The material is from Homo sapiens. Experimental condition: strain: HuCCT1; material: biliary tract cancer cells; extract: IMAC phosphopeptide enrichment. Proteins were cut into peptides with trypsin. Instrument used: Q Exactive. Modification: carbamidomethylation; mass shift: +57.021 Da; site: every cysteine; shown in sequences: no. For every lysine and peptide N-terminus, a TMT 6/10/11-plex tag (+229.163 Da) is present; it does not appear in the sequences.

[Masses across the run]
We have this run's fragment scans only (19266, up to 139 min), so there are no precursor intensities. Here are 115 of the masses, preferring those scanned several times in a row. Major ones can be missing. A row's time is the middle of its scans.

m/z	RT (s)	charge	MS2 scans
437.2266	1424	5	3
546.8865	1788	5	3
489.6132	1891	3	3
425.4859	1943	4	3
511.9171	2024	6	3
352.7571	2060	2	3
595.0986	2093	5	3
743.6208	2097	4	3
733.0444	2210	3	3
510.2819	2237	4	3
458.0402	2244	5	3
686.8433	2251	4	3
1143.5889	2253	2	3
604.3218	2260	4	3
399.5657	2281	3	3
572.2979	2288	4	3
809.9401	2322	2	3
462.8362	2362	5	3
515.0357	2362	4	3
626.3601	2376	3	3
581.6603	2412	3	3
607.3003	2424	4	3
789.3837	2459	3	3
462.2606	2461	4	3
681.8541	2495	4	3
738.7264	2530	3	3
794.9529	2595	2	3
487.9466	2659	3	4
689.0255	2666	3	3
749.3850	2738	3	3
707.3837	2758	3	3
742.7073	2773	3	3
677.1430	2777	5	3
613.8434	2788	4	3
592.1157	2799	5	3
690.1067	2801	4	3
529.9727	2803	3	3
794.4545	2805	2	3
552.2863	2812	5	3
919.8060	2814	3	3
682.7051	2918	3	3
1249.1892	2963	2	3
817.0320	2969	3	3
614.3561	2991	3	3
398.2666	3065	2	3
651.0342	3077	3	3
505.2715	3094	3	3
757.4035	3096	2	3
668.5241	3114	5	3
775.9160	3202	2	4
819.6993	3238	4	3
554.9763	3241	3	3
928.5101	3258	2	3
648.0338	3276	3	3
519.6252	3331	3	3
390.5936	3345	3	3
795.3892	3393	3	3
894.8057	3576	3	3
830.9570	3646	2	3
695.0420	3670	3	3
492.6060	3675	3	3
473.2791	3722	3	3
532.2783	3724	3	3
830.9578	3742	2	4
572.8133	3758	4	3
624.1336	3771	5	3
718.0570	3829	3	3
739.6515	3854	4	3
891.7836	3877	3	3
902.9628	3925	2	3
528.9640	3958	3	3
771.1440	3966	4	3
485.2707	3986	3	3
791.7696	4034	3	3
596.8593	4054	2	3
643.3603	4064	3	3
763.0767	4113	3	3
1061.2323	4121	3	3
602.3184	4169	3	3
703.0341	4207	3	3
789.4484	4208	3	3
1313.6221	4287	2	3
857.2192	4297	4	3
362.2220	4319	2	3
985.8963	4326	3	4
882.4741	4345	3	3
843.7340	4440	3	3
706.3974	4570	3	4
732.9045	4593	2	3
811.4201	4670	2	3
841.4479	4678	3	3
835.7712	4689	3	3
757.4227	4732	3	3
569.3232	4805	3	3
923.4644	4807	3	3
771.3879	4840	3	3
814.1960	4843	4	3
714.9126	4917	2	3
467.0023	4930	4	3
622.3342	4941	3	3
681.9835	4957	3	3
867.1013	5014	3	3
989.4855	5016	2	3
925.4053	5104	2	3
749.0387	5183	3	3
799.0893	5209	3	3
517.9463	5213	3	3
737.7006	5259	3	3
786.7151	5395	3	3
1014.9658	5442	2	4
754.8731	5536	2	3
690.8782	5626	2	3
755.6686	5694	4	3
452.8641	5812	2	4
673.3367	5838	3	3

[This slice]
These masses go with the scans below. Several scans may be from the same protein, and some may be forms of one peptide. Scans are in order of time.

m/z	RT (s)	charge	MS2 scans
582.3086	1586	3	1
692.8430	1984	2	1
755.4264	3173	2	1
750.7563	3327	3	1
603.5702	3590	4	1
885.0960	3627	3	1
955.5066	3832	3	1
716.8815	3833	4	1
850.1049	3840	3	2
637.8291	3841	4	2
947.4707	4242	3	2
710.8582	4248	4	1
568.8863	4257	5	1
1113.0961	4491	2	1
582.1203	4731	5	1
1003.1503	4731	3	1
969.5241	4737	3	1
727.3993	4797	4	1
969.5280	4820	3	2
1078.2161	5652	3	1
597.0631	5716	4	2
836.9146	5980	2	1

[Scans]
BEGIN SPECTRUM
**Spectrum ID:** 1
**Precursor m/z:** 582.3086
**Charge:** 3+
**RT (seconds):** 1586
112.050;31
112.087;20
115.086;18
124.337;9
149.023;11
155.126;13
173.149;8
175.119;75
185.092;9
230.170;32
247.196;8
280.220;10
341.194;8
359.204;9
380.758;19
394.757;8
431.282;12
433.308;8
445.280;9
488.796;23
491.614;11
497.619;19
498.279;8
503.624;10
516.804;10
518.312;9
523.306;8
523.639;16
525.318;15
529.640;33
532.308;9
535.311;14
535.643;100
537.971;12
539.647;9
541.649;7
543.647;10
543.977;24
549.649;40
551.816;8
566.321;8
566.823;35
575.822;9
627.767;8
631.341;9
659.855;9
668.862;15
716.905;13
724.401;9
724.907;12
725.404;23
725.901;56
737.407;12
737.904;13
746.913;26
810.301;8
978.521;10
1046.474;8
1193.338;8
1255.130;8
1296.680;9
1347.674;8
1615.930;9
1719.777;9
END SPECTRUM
Peaks accounted for: 175.119 [y1 +R]; 394.757 [b4++]; 445.280 [b5++ +T]; 488.796 [b6++ +S]; 532.308 [b7++ +S]; 498.279 [y4-NH3]; 523.306 [b7-H2O++]; 566.823 [b8-H3PO4++]; 549.649 [prec-H3PO4+++]; 341.194 [int PSR]; 112.087 [imm(R-NH3)]; 230.170 [tag ion]
ID: KGGSTSSS[Phospho]PSRR, probability 65%; or KGGSTSS[Phospho]SPSRR, probability 25%
Same sequence; the site is what is uncertain.

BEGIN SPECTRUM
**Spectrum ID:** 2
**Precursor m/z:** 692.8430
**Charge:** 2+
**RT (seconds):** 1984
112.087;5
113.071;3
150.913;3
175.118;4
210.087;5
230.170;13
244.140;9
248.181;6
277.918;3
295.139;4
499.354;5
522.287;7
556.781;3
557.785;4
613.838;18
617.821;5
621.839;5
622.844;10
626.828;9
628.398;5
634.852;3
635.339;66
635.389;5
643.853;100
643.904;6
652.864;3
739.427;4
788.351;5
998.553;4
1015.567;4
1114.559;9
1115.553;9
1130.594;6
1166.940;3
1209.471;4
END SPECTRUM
Peaks accounted for: 175.118 [y1 +R]; 499.354 [b2 +LR]; 628.398 [b3 +E]; 522.287 [b7++]; 244.140 [y2-H3PO4]; 788.351 [y7-H3PO4]; 739.427 [b4-NH3]; 643.853 [prec-H3PO4++]; 112.087 [imm(R-NH3)]; 230.170 [tag ion]
ID: LREQGTES[Phospho]R, probability 95%

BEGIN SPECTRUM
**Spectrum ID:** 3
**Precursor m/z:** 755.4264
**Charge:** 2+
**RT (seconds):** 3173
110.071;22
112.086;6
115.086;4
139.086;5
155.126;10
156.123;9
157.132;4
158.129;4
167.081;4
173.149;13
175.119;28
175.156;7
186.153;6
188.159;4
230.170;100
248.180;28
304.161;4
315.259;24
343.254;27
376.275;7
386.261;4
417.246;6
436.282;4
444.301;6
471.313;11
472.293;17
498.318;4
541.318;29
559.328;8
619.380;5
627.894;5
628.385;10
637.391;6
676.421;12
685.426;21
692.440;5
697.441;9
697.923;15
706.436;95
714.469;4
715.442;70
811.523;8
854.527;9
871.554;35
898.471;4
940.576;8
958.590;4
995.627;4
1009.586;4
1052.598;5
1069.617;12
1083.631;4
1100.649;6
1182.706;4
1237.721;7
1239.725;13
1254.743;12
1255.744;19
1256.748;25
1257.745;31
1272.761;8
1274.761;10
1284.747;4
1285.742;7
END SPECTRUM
Peaks accounted for: 175.119 [y1 +R]; 304.161 [y2 +E]; 417.246 [y3 +L]; 871.554 [y5 +PK]; 436.282 [y5++]; 343.254 [b1 +I]; 472.293 [b2 +E]; 854.527 [y5-NH3]; 940.576 [y6-H3PO4]; 1069.617 [y7-H3PO4]; 541.318 [b3-H3PO4]; 995.627 [b5-H3PO4]; 498.318 [b5-H3PO4++]; 619.380 [b7-H3PO4++]; 315.259 [a1]; 444.301 [a2]; 706.436 [prec-H3PO4++]; 697.441 [int PKLE]; 112.086 [imm(R-NH3)]; 230.170 [tag ion]
ID: IES[Phospho]PKLER, probability 99%

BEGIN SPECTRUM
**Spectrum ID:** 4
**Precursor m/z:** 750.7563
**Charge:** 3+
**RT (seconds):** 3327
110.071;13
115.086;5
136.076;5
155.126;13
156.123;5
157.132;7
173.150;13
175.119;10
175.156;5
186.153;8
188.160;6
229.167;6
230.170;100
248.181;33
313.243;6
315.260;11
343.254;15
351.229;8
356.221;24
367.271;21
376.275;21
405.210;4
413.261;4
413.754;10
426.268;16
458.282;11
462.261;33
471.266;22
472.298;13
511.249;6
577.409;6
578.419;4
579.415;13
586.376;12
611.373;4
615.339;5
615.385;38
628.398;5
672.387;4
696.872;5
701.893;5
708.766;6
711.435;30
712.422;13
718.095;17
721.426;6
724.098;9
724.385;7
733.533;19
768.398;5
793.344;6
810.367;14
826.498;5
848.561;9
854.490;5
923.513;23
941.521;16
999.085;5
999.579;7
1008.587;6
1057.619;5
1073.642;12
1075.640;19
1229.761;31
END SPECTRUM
Peaks accounted for: 376.275 [y1 +K]; 733.533 [y2 +K]; 367.271 [y2++]; 848.561 [y3 +D]; 1229.761 [y7]; 615.385 [y7++]; 721.426 [y9++ +PN[Deamidated]]; 343.254 [b1 +L]; 472.298 [b2 +E]; 628.398 [b3 +R]; 405.210 [b4++ +T[Phospho]]; 511.249 [b6++ +PN[Deamidated]]; 712.422 [y9-H2O++]; 611.373 [b3-NH3]; 711.435 [b4-H3PO4]; 356.221 [b4-H3PO4++]; 923.513 [b6-H3PO4]; 462.261 [b6-H3PO4++]; 315.260 [a1]; 718.095 [prec-H3PO4+++]; 586.376 [int IDK]; 230.170 [tag ion]
ID: LERT[Phospho]PN[Deamidated]GPNIDKK, probability 90%

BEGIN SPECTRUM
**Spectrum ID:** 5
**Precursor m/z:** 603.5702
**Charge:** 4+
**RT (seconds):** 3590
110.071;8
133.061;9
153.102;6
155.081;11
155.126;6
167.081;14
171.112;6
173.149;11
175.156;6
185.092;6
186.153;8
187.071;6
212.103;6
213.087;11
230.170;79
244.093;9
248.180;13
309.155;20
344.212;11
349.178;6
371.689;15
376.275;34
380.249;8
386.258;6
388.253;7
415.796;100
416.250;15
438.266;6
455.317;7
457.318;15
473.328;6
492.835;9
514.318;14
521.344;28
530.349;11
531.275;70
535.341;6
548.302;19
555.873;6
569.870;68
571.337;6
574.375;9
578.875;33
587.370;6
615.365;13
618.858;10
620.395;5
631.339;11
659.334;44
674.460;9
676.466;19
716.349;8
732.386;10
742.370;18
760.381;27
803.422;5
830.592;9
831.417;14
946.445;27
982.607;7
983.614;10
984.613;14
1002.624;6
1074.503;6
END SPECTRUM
Peaks accounted for: 376.275 [y1 +K]; 830.592 [y3 +PK]; 415.796 [y3++]; 618.858 [y7++]; 416.250 [b1 +W]; 531.275 [b2 +D]; 659.334 [b3 +Q]; 760.381 [b4 +T]; 831.417 [b5 +A]; 946.445 [b6 +D]; 1074.503 [b7 +Q]; 457.318 [y4-H3PO4++]; 492.835 [y5-H3PO4++]; 521.344 [y6-H3PO4++]; 569.870 [y7-H3PO4++]; 620.395 [y8-H3PO4++]; 742.370 [b4-H2O]; 388.253 [a1]; 631.339 [a3]; 732.386 [a4]; 803.422 [a5]; 155.081 [int PG]; 187.071 [int AD]; 244.093 [int DQ]; 455.317 [int PK]; 230.170 [tag ion]
ID: WDQTADQTPGAT[Phospho]PKK, probability 99%

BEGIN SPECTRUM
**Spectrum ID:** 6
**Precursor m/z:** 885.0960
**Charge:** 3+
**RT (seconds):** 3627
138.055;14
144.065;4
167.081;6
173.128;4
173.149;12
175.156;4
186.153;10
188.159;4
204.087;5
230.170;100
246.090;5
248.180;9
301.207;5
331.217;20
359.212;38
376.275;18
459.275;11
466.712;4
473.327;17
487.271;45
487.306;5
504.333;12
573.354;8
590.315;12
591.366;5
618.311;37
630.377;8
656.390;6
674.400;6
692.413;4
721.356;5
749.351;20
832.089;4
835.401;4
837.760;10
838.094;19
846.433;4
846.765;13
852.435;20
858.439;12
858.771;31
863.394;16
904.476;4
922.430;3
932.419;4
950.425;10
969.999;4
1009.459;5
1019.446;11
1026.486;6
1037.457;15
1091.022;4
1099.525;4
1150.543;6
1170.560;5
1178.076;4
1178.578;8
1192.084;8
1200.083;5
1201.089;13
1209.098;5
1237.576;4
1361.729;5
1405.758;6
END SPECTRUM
Peaks accounted for: 376.275 [y1 +K]; 504.333 [y2 +Q]; 591.366 [y3 +S]; 692.413 [y4 +T]; 852.435 [y14++]; 359.212 [b1 +E]; 487.271 [b2 +Q]; 618.311 [b3 +M]; 749.351 [b4 +M]; 863.394 [b5 +N]; 950.425 [b6 +S]; 1037.457 [b7 +S]; 1150.543 [b8 +I]; 1237.576 [b9 +S]; 487.306 [y2-NH3]; 573.354 [y3-H2O]; 674.400 [y4-H2O]; 1405.758 [y12-H3PO4]; 932.419 [b6-H2O]; 1019.446 [b7-H2O]; 1026.486 [b18-H3PO4++]; 331.217 [a1]; 459.275 [a2]; 590.315 [a3]; 721.356 [a4]; 835.401 [a5]; 922.430 [a6]; 1009.459 [a7]; 246.090 [int MN]; 230.170 [tag ion]
ID: EQMMNSSISSGSGS[Phospho]LRTSQK, probability 35%; or EQMMNSSISSGS[Phospho]GSLRTSQK, probability 25%; or EQMMNSSISS[Phospho]GSGSLRTSQK, probability 25%
Same sequence; the site is what is uncertain.

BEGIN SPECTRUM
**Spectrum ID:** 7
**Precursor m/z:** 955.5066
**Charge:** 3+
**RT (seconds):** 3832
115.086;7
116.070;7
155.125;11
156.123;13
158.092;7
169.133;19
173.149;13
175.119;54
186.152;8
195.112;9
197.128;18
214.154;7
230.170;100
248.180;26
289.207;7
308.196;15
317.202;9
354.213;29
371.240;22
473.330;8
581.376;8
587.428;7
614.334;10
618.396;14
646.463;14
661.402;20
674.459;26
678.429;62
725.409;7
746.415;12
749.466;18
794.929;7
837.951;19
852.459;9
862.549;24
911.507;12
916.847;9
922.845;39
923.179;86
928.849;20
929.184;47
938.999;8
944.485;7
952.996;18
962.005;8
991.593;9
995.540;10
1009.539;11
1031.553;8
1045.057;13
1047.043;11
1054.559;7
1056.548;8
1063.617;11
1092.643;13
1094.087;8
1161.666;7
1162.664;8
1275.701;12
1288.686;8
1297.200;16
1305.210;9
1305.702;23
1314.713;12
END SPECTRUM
Peaks accounted for: 175.119 [y1 +R]; 371.240 [y3 +PV]; 581.376 [y5 +PL]; 678.429 [y6 +P]; 749.466 [y7 +A]; 862.549 [y8 +L]; 991.593 [y9 +E]; 1092.643 [y10 +T]; 317.202 [b1 +S]; 674.459 [b2 +K]; 1063.617 [b5 +PYE]; 746.415 [b9++]; 158.092 [y1-NH3]; 354.213 [y3-NH3]; 661.402 [y6-NH3]; 1161.666 [y11-H3PO4]; 1275.701 [y12-H3PO4]; 852.459 [y16-H3PO4++]; 1047.043 [y19-H3PO4++]; 794.929 [b10-NH3++]; 837.951 [b11-H3PO4++]; 952.996 [b13-H3PO4++]; 1009.539 [b14-H3PO4++]; 1045.057 [b15-H3PO4++]; 289.207 [a1]; 646.463 [a2]; 922.845 [prec-H3PO4+++]; 169.133 [int PV-CO]; 195.112 [int PP]; 197.128 [int PV]; 308.196 [int PPL]; 230.170 [tag ion]; 923.179 [prec-H3PO4+++ M+1]; 1162.664 [y11-H3PO4 M+1]
ID: SKPYEGSQRNS[Phospho]TELAPPLPVR, probability 98%

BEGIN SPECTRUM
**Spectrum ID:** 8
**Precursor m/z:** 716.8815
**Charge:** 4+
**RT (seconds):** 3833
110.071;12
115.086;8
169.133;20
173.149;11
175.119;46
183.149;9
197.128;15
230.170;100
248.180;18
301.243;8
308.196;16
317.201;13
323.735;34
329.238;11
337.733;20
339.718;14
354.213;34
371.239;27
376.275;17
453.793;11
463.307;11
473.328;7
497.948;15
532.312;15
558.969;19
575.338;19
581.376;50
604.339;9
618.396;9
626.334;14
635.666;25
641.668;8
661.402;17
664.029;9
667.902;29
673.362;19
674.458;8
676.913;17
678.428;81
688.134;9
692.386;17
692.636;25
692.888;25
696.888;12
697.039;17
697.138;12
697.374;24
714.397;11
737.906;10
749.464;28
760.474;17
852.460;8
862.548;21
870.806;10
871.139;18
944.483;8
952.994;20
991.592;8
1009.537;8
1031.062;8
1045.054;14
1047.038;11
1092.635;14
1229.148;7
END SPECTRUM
The same neutral mass as scan 7, in a different charge state and at about the same time. Shared peaks include that scan's y1, y3, y5, y6, y7, y8, y9 and y10.
Peaks accounted for: 175.119 [y1 +R]; 371.239 [y3 +PV]; 581.376 [y5 +PL]; 678.428 [y6 +P]; 339.718 [y6++]; 749.464 [y7 +A]; 862.548 [y8 +L]; 991.592 [y9 +E]; 1092.635 [y10 +T]; 317.201 [b1 +S]; 674.458 [b2 +K]; 337.733 [b2++]; 532.312 [b5++ +PYE]; 604.339 [b7++ +GS]; 497.948 [b9+++ +QR]; 354.213 [y3-NH3]; 661.402 [y6-NH3]; 852.460 [y16-H3PO4++]; 1047.038 [y19-H3PO4++]; 737.906 [b9-NH3++]; 952.994 [b13-H3PO4++]; 1009.537 [b14-H3PO4++]; 1045.054 [b15-H3PO4++]; 692.386 [prec-H3PO4++++]; 169.133 [int PV-CO]; 197.128 [int PV]; 308.196 [int PPL]; 230.170 [tag ion]; 692.636 [prec-H3PO4++++ M+1]; 692.888 [prec-H3PO4++++ M+2]
ID: SKPYEGSQRNS[Phospho]TELAPPLPVR, probability 85%; or SKPYEGS[Phospho]QRNSTELAPPLPVR, probability 10%; or SKPYEGSQRNST[Phospho]ELAPPLPVR, probability 5%
Same sequence; the site is what is uncertain.

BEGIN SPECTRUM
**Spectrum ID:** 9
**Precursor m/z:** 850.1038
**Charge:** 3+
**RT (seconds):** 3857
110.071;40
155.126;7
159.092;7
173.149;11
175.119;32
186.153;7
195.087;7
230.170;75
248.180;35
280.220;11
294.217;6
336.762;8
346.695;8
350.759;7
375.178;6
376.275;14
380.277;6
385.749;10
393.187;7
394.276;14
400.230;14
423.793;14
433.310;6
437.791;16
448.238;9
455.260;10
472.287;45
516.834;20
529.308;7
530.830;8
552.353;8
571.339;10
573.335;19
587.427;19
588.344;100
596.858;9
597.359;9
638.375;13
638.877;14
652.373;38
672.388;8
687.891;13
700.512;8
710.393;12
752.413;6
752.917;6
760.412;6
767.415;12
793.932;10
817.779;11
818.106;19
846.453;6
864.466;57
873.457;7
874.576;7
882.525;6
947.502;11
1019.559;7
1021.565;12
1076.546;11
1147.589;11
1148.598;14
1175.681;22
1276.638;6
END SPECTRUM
Peaks accounted for: 175.119 [y1 +R]; 472.287 [y4 +PSL]; 573.335 [y5 +T]; 710.393 [y6 +H]; 767.415 [y7 +G]; 864.466 [y8 +P]; 587.427 [b1 +K]; 294.217 [b1++]; 700.512 [b2 +L]; 350.759 [b2++]; 394.276 [b3++ +S]; 874.576 [b4 +S]; 437.791 [b4++]; 530.830 [b5++ +W]; 1175.681 [b6 +D]; 588.344 [b6++]; 652.373 [b7++ +Q]; 687.891 [b8++ +A]; 752.413 [b9++ +E]; 455.260 [y4-NH3]; 346.695 [y6-H2O++]; 846.453 [y8-H2O]; 947.502 [y9-H3PO4]; 1076.546 [y10-H3PO4]; 1147.589 [y11-H3PO4]; 793.932 [b10-H3PO4++]; 195.087 [int GH]; 393.187 [int PGHT]; 110.071 [imm(H)]; 159.092 [imm(W)]; 230.170 [tag ion]; 752.917 [b9++ M+1]; 1148.598 [y11-H3PO4 M+1]
ID: KLSSWDQAET[Phospho]PGHTPSLR, probability 99%

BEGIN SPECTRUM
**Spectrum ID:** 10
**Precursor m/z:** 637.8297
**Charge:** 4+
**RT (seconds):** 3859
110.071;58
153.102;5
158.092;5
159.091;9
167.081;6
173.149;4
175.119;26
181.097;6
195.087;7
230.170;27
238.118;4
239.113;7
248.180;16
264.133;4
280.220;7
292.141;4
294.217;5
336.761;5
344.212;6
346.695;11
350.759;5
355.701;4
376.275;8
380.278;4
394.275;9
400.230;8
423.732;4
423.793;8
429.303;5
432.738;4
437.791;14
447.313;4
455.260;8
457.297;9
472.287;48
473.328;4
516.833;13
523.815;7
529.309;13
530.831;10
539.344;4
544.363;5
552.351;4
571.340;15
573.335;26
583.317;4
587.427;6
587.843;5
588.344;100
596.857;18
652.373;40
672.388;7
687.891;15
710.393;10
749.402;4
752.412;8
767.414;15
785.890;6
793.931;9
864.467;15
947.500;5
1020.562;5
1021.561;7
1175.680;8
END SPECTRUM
The same neutral mass as scan 9, at another charge and at about the same time. Recurring here: that scan's b8++, b9++, y1, y4, y5, y6, y7 and y8.
Peaks accounted for: 175.119 [y1 +R]; 472.287 [y4 +PSL]; 573.335 [y5 +T]; 710.393 [y6 +H]; 355.701 [y6++]; 767.414 [y7 +G]; 864.467 [y8 +P]; 432.738 [y8++]; 587.427 [b1 +K]; 294.217 [b1++]; 350.759 [b2++ +L]; 394.275 [b3++ +S]; 437.791 [b4++ +S]; 530.831 [b5++ +W]; 1175.680 [b6 +D]; 588.344 [b6++]; 652.373 [b7++ +Q]; 687.891 [b8++ +A]; 752.412 [b9++ +E]; 158.092 [y1-NH3]; 455.260 [y4-NH3]; 346.695 [y6-H2O++]; 749.402 [y7-H2O]; 423.732 [y8-H2O++]; 947.500 [y9-H3PO4]; 793.931 [b10-H3PO4++]; 195.087 [int GH]; 239.113 [int HT]; 292.141 [int PGH]; 110.071 [imm(H)]; 159.091 [imm(W)]; 230.170 [tag ion]
ID: KLSSWDQAET[Phospho]PGHTPSLR, probability 99%

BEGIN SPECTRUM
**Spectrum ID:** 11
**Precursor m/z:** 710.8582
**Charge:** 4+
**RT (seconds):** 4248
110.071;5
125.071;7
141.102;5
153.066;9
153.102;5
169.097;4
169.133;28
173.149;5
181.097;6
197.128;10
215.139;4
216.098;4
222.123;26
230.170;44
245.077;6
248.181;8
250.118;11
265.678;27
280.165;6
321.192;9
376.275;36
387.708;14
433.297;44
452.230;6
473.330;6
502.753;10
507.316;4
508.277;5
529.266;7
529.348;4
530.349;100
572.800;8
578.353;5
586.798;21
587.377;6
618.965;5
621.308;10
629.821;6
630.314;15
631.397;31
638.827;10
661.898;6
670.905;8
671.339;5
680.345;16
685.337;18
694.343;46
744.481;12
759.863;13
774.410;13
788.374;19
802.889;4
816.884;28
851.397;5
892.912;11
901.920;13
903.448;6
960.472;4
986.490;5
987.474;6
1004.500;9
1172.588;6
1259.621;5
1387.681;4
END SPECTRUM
Peaks accounted for: 376.275 [y1 +K]; 433.297 [y2 +G]; 530.349 [y3 +P]; 265.678 [y3++]; 631.397 [y4 +T]; 744.481 [y5 +L]; 774.410 [b4]; 387.708 [b4++]; 903.448 [b5 +E]; 452.230 [b5++]; 1004.500 [b6 +T]; 502.753 [b6++]; 1172.588 [b8 +PA]; 586.798 [b8++]; 1259.621 [b9 +S]; 630.314 [b9++]; 1387.681 [b10 +Q]; 694.343 [b10++]; 759.863 [b11++ +M]; 788.374 [b12++ +G]; 816.884 [b13++ +G]; 960.472 [y17-H2O++]; 321.192 [b3-H2O++]; 986.490 [b6-H2O]; 987.474 [b6-NH3]; 621.308 [b9-H2O++]; 685.337 [b10-H2O++]; 851.397 [b14-H2O++]; 901.920 [b15-H3PO4++]; 141.102 [int PA-CO]; 169.097 [int PA]; 169.133 [int PV-CO]; 197.128 [int PV]; 215.139 [int LT]; 216.098 [int SQ]; 245.077 [int DE]; 230.170 [tag ion]
ID: SRWDETPASQMGGST[Phospho]PVLTPGK, probability 50%; or SRWDETPASQMGGS[Phospho]TPVLTPGK, probability 45%
Same sequence; the site is what is uncertain.

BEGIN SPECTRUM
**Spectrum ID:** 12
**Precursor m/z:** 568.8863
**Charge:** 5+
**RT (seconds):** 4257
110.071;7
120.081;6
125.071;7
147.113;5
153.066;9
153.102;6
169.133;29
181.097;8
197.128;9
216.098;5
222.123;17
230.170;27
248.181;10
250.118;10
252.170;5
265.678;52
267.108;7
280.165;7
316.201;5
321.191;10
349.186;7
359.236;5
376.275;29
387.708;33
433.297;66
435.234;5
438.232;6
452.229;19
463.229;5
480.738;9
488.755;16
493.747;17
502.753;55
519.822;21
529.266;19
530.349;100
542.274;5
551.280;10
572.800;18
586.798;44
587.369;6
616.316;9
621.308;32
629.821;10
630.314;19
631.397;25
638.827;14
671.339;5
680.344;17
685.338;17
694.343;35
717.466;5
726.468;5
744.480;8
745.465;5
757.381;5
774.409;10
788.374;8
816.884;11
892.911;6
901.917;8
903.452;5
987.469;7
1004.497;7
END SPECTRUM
Peaks accounted for: 376.275 [y1 +K]; 433.297 [y2 +G]; 530.349 [y3 +P]; 265.678 [y3++]; 631.397 [y4 +T]; 316.201 [y4++]; 744.480 [y5 +L]; 774.409 [b4]; 387.708 [b4++]; 903.452 [b5 +E]; 452.229 [b5++]; 1004.497 [b6 +T]; 502.753 [b6++]; 551.280 [b7++ +P]; 586.798 [b8++ +A]; 630.314 [b9++ +S]; 694.343 [b10++ +Q]; 788.374 [b12++ +MG]; 816.884 [b13++ +G]; 726.468 [y5-H2O]; 321.191 [b3-H2O++]; 757.381 [b4-NH3]; 987.469 [b6-NH3]; 493.747 [b6-H2O++]; 542.274 [b7-H2O++]; 621.308 [b9-H2O++]; 685.338 [b10-H2O++]; 901.917 [b15-H3PO4++]; 169.133 [int PV-CO]; 197.128 [int PV]; 216.098 [int SQ]; 230.170 [tag ion]
ID: SRWDETPASQMGGST[Phospho]PVLTPGK, probability 80%; or SRWDETPASQMGGS[Phospho]TPVLTPGK, probability 20%
Same sequence; the site is what is uncertain.

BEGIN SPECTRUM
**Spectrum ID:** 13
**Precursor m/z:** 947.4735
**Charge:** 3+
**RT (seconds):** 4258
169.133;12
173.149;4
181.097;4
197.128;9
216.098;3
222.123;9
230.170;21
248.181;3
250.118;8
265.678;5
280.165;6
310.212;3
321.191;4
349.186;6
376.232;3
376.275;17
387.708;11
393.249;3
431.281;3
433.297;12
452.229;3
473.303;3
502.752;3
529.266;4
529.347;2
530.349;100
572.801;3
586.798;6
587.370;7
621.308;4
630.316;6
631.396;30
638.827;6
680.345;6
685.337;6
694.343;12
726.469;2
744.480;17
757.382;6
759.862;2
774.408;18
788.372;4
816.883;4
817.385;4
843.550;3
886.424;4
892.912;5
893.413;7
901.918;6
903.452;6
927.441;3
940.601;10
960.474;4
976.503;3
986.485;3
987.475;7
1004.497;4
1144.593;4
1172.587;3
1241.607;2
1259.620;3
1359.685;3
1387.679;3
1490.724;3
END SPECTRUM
Peaks accounted for: 376.275 [y1 +K]; 433.297 [y2 +G]; 530.349 [y3 +P]; 265.678 [y3++]; 631.396 [y4 +T]; 744.480 [y5 +L]; 843.550 [y6 +V]; 940.601 [y7 +P]; 473.303 [b2 +SR]; 774.408 [b4 +WD]; 387.708 [b4++]; 903.452 [b5 +E]; 452.229 [b5++]; 1004.497 [b6 +T]; 502.752 [b6++]; 1172.587 [b8 +PA]; 586.798 [b8++]; 1259.620 [b9 +S]; 630.316 [b9++]; 1387.679 [b10 +Q]; 694.343 [b10++]; 759.862 [b11++ +M]; 788.372 [b12++ +G]; 816.883 [b13++ +G]; 726.469 [y5-H2O]; 960.474 [y17-H2O++]; 321.191 [b3-H2O++]; 757.382 [b4-NH3]; 886.424 [b5-NH3]; 986.485 [b6-H2O]; 987.475 [b6-NH3]; 1241.607 [b9-H2O]; 621.308 [b9-H2O++]; 685.337 [b10-H2O++]; 901.918 [b15-H3PO4++]; 976.503 [a6]; 1144.593 [a8]; 1359.685 [a10]; 169.133 [int PV-CO]; 197.128 [int PV]; 216.098 [int SQ]; 310.212 [int PVL]; 230.170 [tag ion]; 817.385 [b13++ M+1]
ID: SRWDETPASQMGGST[Phospho]PVLTPGK, probability 75%; or SRWDETPASQMGGS[Phospho]TPVLTPGK, probability 20%
Same sequence; the site is what is uncertain.

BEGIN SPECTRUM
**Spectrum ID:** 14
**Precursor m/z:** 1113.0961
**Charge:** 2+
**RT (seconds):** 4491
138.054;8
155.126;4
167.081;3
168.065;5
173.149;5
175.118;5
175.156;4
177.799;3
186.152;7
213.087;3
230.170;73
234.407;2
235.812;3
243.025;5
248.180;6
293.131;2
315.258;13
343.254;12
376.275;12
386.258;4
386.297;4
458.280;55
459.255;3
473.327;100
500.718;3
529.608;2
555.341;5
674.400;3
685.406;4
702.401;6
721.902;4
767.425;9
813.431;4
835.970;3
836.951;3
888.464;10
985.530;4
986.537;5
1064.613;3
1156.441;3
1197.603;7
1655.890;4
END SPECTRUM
Peaks accounted for: 376.275 [y1 +K]; 473.327 [y2 +P]; 685.406 [y4 +PD]; 343.254 [b1 +L]; 458.280 [b2 +D]; 702.401 [b4 +PF]; 888.464 [b6 +AD]; 721.902 [b10-H3PO4++]; 315.258 [a1]; 213.087 [int DP]; 230.170 [tag ion]
ID: LDPFADGGKT[Phospho]PDPK, probability 99%

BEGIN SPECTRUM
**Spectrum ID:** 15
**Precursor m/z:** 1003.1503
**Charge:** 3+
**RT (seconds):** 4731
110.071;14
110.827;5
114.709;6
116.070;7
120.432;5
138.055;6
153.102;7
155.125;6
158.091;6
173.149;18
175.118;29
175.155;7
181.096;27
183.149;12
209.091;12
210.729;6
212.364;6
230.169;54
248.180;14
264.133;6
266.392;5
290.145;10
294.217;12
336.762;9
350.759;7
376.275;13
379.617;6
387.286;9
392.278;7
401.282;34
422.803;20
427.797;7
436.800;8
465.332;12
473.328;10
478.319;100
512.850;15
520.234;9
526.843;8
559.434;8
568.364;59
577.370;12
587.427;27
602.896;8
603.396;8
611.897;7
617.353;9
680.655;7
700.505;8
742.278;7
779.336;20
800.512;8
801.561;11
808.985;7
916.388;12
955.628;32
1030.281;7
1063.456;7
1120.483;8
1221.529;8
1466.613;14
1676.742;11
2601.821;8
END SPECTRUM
Peaks accounted for: 175.118 [y1 +R]; 290.145 [y2 +D]; 520.234 [y4 +TE]; 779.336 [y6 +MQ]; 916.388 [y7 +H]; 1063.456 [y8 +F]; 1120.483 [y9 +G]; 1221.529 [y10 +T]; 1466.613 [y13 +GGM]; 1676.742 [y15 +PL]; 587.427 [b1 +K]; 294.217 [b1++]; 700.505 [b2 +L]; 350.759 [b2++]; 801.561 [b3 +T]; 401.282 [b3++]; 436.800 [b4++ +A]; 158.091 [y1-NH3]; 392.278 [b3-H2O++]; 427.797 [b4-H2O++]; 955.628 [b5-H3PO4]; 478.319 [b5-H3PO4++]; 526.843 [b6-H3PO4++]; 617.353 [b7-H3PO4++]; 559.434 [a1]; 110.071 [imm(H)]; 230.169 [tag ion]
ID: KLTAT[Phospho]PT[Phospho]PLGGMTGFHMQTEDR, probability 99%

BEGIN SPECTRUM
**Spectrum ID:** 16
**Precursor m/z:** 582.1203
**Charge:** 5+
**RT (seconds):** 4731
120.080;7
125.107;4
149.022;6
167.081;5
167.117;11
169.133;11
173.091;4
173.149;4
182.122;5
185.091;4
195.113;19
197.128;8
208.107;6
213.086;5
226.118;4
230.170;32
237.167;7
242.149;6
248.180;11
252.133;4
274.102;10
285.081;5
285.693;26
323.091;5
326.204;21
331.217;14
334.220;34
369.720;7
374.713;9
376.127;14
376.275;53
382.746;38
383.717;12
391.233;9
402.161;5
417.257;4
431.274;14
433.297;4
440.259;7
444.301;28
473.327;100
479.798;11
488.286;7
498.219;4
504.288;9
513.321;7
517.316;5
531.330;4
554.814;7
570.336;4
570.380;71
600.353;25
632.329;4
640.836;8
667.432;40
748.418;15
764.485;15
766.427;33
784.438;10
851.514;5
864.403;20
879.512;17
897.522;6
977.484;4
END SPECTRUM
Peaks accounted for: 376.275 [y1 +K]; 473.327 [y2 +P]; 237.167 [y2++]; 570.380 [y3 +P]; 285.693 [y3++]; 667.432 [y4 +P]; 334.220 [y4++]; 764.485 [y5 +P]; 382.746 [y5++]; 431.274 [y6++ +P]; 479.798 [y7++ +P]; 331.217 [b1 +T]; 444.301 [b2 +L]; 531.330 [b3 +S]; 513.321 [b3-H2O]; 600.353 [b4-H3PO4]; 784.438 [b6-H3PO4]; 864.403 [b6-H2O]; 897.522 [b7-H3PO4]; 977.484 [b7-H2O]; 167.081 [int PS-H2O]; 167.117 [int PP-CO]; 169.133 [int PV-CO]; 173.091 [int AT]; 185.091 [int PS]; 195.113 [int PP]; 197.128 [int PV]; 242.149 [int LQ]; 274.102 [int TDG]; 391.233 [int PVPP]; 402.161 [int QTDG]; 488.286 [int PVPPP]; 230.170 [tag ion]
ID: TLSS[Phospho]PSLQTDGIAATPVPPPPPPK, probability 95%

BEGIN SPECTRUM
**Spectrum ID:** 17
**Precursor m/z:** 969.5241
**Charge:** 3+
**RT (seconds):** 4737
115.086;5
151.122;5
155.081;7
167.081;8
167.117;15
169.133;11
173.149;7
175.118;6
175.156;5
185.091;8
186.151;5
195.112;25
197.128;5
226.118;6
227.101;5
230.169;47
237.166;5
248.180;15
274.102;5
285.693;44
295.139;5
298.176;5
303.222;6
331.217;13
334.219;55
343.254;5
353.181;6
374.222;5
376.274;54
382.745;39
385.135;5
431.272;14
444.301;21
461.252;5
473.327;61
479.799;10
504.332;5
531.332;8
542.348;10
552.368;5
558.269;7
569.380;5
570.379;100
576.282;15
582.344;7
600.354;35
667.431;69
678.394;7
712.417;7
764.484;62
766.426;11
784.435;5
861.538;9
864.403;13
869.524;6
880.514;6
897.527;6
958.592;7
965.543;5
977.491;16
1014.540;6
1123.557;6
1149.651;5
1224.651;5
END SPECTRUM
Same neutral mass as scan 16, at another charge and at about the same time. The peaks in common include scan 16's y3, y3++, y4, y4++, y5, y5++, y6++ and y7++.
Peaks accounted for: 376.274 [y1 +K]; 473.327 [y2 +P]; 237.166 [y2++]; 570.379 [y3 +P]; 285.693 [y3++]; 667.431 [y4 +P]; 334.219 [y4++]; 764.484 [y5 +P]; 382.745 [y5++]; 861.538 [y6 +P]; 431.272 [y6++]; 958.592 [y7 +P]; 479.799 [y7++]; 331.217 [b1 +T]; 444.301 [b2 +L]; 531.332 [b3 +S]; 1123.557 [b8]; 552.368 [y3-H2O]; 600.354 [b4-H3PO4]; 784.435 [b6-H3PO4]; 864.403 [b6-H2O]; 897.527 [b7-H3PO4]; 977.491 [b7-H2O]; 303.222 [a1]; 167.081 [int PS-H2O]; 167.117 [int PP-CO]; 169.133 [int PV-CO]; 185.091 [int PS]; 195.112 [int PP]; 197.128 [int PV]; 274.102 [int TDG]; 298.176 [int PSL]; 230.169 [tag ion]
ID: TLSS[Phospho]PSLQTDGIAATPVPPPPPPK, probability 98%

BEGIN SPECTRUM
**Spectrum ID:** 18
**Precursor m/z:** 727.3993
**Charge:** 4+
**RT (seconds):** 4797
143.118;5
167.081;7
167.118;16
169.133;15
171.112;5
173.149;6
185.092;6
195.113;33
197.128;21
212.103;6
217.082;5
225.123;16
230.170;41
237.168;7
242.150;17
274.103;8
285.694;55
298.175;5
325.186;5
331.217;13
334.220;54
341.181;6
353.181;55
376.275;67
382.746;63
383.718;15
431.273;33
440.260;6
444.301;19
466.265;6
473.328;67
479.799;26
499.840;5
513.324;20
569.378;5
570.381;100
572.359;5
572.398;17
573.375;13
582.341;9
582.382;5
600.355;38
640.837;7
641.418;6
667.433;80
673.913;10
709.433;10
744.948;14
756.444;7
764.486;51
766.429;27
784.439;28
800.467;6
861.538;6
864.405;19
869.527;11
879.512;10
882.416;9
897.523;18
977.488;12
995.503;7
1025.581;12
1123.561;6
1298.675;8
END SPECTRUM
Same neutral mass as scan 16, in a different charge state. A modification may sit on another residue here, which would move the fragments between the two sites. Shared peaks include scan 16's y3, y3++, y4, y4++, y5, y5++, y6++ and y7++.
Peaks accounted for: 376.275 [y1 +K]; 473.328 [y2 +P]; 237.168 [y2++]; 570.381 [y3 +P]; 285.694 [y3++]; 667.433 [y4 +P]; 334.220 [y4++]; 764.486 [y5 +P]; 382.746 [y5++]; 861.538 [y6 +P]; 431.273 [y6++]; 479.799 [y7++ +P]; 331.217 [b1 +T]; 444.301 [b2 +L]; 882.416 [b6]; 995.503 [b7 +L]; 1123.561 [b8 +Q]; 513.324 [b3-H3PO4]; 600.355 [b4-H3PO4]; 784.439 [b6-H3PO4]; 864.405 [b6-H2O]; 897.523 [b7-H3PO4]; 977.488 [b7-H2O]; 1025.581 [b8-H3PO4]; 1298.675 [b11-H3PO4]; 143.118 [int GI-CO]; 167.081 [int SP-H2O]; 167.118 [int PP-CO]; 169.133 [int PV-CO]; 171.112 [int GI]; 185.092 [int SP]; 195.113 [int PP]; 197.128 [int PV]; 217.082 [int TD]; 242.150 [int LQ]; 274.103 [int TDG]; 298.175 [int PSL]; 341.181 [int AATP]; 230.170 [tag ion]
ID: TLS[Phospho]SPSLQTDGIAATPVPPPPPPK, probability 50%; or TLSS[Phospho]PSLQTDGIAATPVPPPPPPK, probability 45%
Same sequence; the site is what is uncertain.

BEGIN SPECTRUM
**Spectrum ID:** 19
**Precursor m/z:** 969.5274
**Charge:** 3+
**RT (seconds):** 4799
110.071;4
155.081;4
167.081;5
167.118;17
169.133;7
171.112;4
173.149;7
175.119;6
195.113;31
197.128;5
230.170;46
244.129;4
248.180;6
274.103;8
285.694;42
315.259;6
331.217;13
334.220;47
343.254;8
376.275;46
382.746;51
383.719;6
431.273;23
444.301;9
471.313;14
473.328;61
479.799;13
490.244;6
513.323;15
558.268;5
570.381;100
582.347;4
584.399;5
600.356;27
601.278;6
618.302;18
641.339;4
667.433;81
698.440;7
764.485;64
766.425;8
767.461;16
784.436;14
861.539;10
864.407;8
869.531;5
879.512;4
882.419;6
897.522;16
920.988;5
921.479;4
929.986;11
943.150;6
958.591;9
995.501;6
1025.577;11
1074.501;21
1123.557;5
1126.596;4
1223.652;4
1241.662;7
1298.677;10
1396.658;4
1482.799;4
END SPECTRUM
Peaks accounted for: 376.275 [y1 +K]; 473.328 [y2 +P]; 570.381 [y3 +P]; 285.694 [y3++]; 667.433 [y4 +P]; 334.220 [y4++]; 764.485 [y5 +P]; 382.746 [y5++]; 861.539 [y6 +P]; 431.273 [y6++]; 958.591 [y7 +P]; 479.799 [y7++]; 331.217 [b1 +T]; 444.301 [b2 +L]; 882.419 [b6]; 995.501 [b7 +L]; 1123.557 [b8 +Q]; 1396.658 [b11 +TDG]; 513.323 [b3-H2O]; 600.356 [b4-H3PO4]; 784.436 [b6-H3PO4]; 864.407 [b6-H2O]; 897.522 [b7-H3PO4]; 1025.577 [b8-H3PO4]; 1241.662 [b10-H3PO4]; 1298.677 [b11-H3PO4]; 1482.799 [b13-H3PO4]; 167.118 [int PP-CO]; 169.133 [int PV-CO]; 171.112 [int GI]; 195.113 [int PP]; 197.128 [int PV]; 244.129 [int AAT]; 274.103 [int TDG]; 230.170 [tag ion]
ID: TLSS[Phospho]PSLQTDGIAATPVPPPPPPK, probability 50%; or TLS[Phospho]SPSLQTDGIAATPVPPPPPPK, probability 50%
Same sequence; the site is what is uncertain.

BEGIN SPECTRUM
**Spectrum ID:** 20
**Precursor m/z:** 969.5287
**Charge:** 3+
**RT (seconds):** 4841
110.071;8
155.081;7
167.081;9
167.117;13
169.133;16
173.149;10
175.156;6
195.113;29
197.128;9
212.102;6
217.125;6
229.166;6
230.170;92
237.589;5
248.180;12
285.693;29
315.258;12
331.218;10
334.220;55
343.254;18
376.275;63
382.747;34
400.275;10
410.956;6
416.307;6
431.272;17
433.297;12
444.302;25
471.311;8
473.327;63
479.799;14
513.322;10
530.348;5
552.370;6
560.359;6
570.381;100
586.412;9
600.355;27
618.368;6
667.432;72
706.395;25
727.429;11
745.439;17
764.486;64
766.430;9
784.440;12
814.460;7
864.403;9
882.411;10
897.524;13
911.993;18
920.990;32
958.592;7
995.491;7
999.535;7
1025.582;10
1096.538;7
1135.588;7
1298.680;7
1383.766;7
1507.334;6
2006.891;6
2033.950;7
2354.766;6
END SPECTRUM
The same neutral mass as scan 16, in a different charge state, but 2 min later. Recurring here: that scan's y3, y3++, y4, y4++, y5, y5++, y6++ and y7++.
Peaks accounted for: 376.275 [y1 +K]; 473.327 [y2 +P]; 570.381 [y3 +P]; 285.693 [y3++]; 667.432 [y4 +P]; 334.220 [y4++]; 764.486 [y5 +P]; 382.747 [y5++]; 431.272 [y6++ +P]; 958.592 [y7 +P]; 479.799 [y7++]; 331.218 [b1 +T]; 444.302 [b2 +L]; 882.411 [b6]; 995.491 [b7 +L]; 552.370 [y3-H2O]; 513.322 [b3-H2O]; 600.355 [b4-H3PO4]; 784.440 [b6-H3PO4]; 864.403 [b6-H2O]; 897.524 [b7-H3PO4]; 1025.582 [b8-H3PO4]; 1298.680 [b11-H3PO4]; 416.307 [a2]; 167.117 [int PP-CO]; 169.133 [int PV-CO]; 195.113 [int PP]; 197.128 [int PV]; 230.170 [tag ion]
ID: TLSS[Phospho]PSLQTDGIAATPVPPPPPPK, probability 55%; or TLS[Phospho]SPSLQTDGIAATPVPPPPPPK, probability 25%; or TLSSPS[Phospho]LQTDGIAATPVPPPPPPK, probability 15%
Same sequence; the site is what is uncertain.

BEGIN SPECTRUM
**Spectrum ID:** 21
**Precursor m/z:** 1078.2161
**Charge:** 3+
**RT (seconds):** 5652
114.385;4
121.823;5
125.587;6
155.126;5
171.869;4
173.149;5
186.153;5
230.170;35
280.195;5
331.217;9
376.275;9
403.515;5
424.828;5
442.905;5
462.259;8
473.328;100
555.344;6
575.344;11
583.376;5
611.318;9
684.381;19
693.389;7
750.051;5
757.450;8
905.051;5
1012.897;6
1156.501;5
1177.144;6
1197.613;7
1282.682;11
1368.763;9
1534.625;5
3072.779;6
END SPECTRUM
Peaks accounted for: 376.275 [y1 +K]; 473.328 [y2 +P]; 331.217 [b1 +T]; 462.259 [b2 +M]; 575.344 [b3 +I]; 757.450 [b5-H3PO4]; 684.381 [b10-H3PO4++]; 611.318 [int PERLD]; 230.170 [tag ion]
ID: TMIIS[Phospho]PERLDPFADGGKT[Phospho]PDPK, probability 90%

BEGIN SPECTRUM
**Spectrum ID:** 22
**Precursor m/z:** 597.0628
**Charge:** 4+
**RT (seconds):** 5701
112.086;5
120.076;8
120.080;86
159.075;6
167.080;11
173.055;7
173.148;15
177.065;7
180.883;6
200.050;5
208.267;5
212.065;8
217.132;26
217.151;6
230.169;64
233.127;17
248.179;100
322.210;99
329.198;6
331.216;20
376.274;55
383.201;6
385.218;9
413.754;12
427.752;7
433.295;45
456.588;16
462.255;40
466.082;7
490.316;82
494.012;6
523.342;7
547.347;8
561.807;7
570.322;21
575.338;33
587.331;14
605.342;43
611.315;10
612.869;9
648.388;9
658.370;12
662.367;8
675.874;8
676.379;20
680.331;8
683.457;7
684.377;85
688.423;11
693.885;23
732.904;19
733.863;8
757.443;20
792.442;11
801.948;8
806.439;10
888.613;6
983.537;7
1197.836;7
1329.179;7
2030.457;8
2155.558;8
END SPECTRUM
Against scan 21, the neutral mass is about 847.40 Da lighter. The peaks in common include scan 21's b1, b2, b3 and y1.
Peaks accounted for: 376.274 [y1 +K]; 433.295 [y2 +G]; 217.151 [y2++]; 490.316 [y3 +G]; 605.342 [y4 +D]; 676.379 [y5 +A]; 331.216 [b1 +T]; 462.255 [b2 +M]; 575.338 [b3 +I]; 688.423 [b4 +I]; 587.331 [y4-H2O]; 658.370 [y5-H2O]; 757.443 [b5-H3PO4]; 983.537 [b7-H3PO4]; 570.322 [b8-H3PO4++]; 684.377 [b10-H3PO4++]; 732.904 [b11-H3PO4++]; 806.439 [b12-H3PO4++]; 547.347 [a3]; 173.055 [int DG]; 383.201 [int PER]; 385.218 [int RLD]; 611.315 [int PERLD]; 112.086 [imm(R-NH3)]; 120.080 [imm(F)]; 230.169 [tag ion]
ID: TMIIS[Phospho]PERLDPFADGGK, probability 99%

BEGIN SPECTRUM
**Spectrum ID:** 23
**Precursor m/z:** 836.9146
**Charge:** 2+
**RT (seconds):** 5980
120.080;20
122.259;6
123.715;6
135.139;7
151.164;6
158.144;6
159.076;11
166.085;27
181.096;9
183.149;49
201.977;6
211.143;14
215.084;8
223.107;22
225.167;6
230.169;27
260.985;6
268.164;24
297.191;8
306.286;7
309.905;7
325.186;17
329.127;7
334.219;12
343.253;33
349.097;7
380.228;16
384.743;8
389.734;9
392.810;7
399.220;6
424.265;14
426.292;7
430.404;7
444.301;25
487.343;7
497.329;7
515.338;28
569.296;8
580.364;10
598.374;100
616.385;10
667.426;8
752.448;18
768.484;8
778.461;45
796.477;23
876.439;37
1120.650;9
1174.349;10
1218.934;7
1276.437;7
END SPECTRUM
Peaks accounted for: 166.085 [y1 +F]; 223.107 [y2 +G]; 343.253 [b1 +L]; 444.301 [b2 +T]; 515.338 [b3 +A]; 616.385 [b4 +T]; 426.292 [b2-H2O]; 497.329 [b3-H2O]; 598.374 [b4-H2O]; 796.477 [b6-H3PO4]; 876.439 [b6-H2O]; 1120.650 [b10-H3PO4]; 487.343 [a3]; 159.076 [int TG]; 183.149 [int PL-CO]; 211.143 [int PL]; 268.164 [int PLG]; 325.186 [int PLGG]; 120.080 [imm(F)]; 230.169 [tag ion]
ID: LTATPT[Phospho]PLGGMTGF, probability 50%; or LTAT[Phospho]PTPLGGMTGF, probability 50%
Same sequence; the site is what is uncertain.

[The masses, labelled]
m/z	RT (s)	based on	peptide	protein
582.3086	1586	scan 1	KGGSTSSS[Phospho]PSRR (site uncertain)	LBR
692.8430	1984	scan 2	LREQGTES[Phospho]R	TMPO
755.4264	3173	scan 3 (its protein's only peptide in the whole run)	IES[Phospho]PKLER	HSPH1 (rests on one peptide)
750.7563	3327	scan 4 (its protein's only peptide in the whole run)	LERT[Phospho]PN[Deamidated]GPNIDKK	HSPH1 (rests on one peptide)
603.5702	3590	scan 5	WDQTADQTPGAT[Phospho]PKK	SF3B1
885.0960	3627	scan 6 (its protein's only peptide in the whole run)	EQMMNSSISSGSGS[Phospho]LRTSQK (site uncertain)	DLG1 (rests on one peptide)
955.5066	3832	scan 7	SKPYEGSQRNS[Phospho]TELAPPLPVR	DOCK5
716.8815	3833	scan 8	SKPYEGSQRNS[Phospho]TELAPPLPVR (site uncertain)	DOCK5
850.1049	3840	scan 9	KLSSWDQAET[Phospho]PGHTPSLR	SF3B1
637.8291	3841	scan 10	KLSSWDQAET[Phospho]PGHTPSLR	SF3B1
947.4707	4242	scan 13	SRWDETPASQMGGST[Phospho]PVLTPGK (site uncertain)	SF3B1
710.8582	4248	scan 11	SRWDETPASQMGGST[Phospho]PVLTPGK (site uncertain)	SF3B1
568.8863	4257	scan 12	SRWDETPASQMGGST[Phospho]PVLTPGK (site uncertain)	SF3B1
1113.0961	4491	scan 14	LDPFADGGKT[Phospho]PDPK	SF3B1
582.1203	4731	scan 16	TLSS[Phospho]PSLQTDGIAATPVPPPPPPK	DOCK5
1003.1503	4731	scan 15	KLTAT[Phospho]PT[Phospho]PLGGMTGFHMQTEDR	SF3B1
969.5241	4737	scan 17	TLSS[Phospho]PSLQTDGIAATPVPPPPPPK	DOCK5
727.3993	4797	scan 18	TLS[Phospho]SPSLQTDGIAATPVPPPPPPK (site uncertain)	DOCK5
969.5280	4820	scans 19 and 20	TLSS[Phospho]PSLQTDGIAATPVPPPPPPK (site uncertain)	DOCK5
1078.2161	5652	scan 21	TMIIS[Phospho]PERLDPFADGGKT[Phospho]PDPK	SF3B1
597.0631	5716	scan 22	TMIIS[Phospho]PERLDPFADGGK	SF3B1
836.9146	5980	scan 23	LTATPT[Phospho]PLGGMTGF (site uncertain)	SF3B1

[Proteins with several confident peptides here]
- Scans 3 and 4: 2 peptides of Heat shock protein 105 kDa (HSPH1, Q92598). These scans cover residues 807-824 of its 858 residues.
- Scans 5, 9, 10, 11, 12, 13, 14, 15, 21, 22 and 23: 8 peptides of Splicing factor 3B subunit 1 (SF3B1, O75533). These scans cover residues 125-146, 200-231, 336-357 and 430-451 of its 1304 residues.
- Scans 7, 8, 16, 17, 18, 19 and 20: 2 peptides of Dedicator of cytokinesis protein 5 (DOCK5, Q9H7D0). These scans cover residues 1800-1844 of its 1870 residues.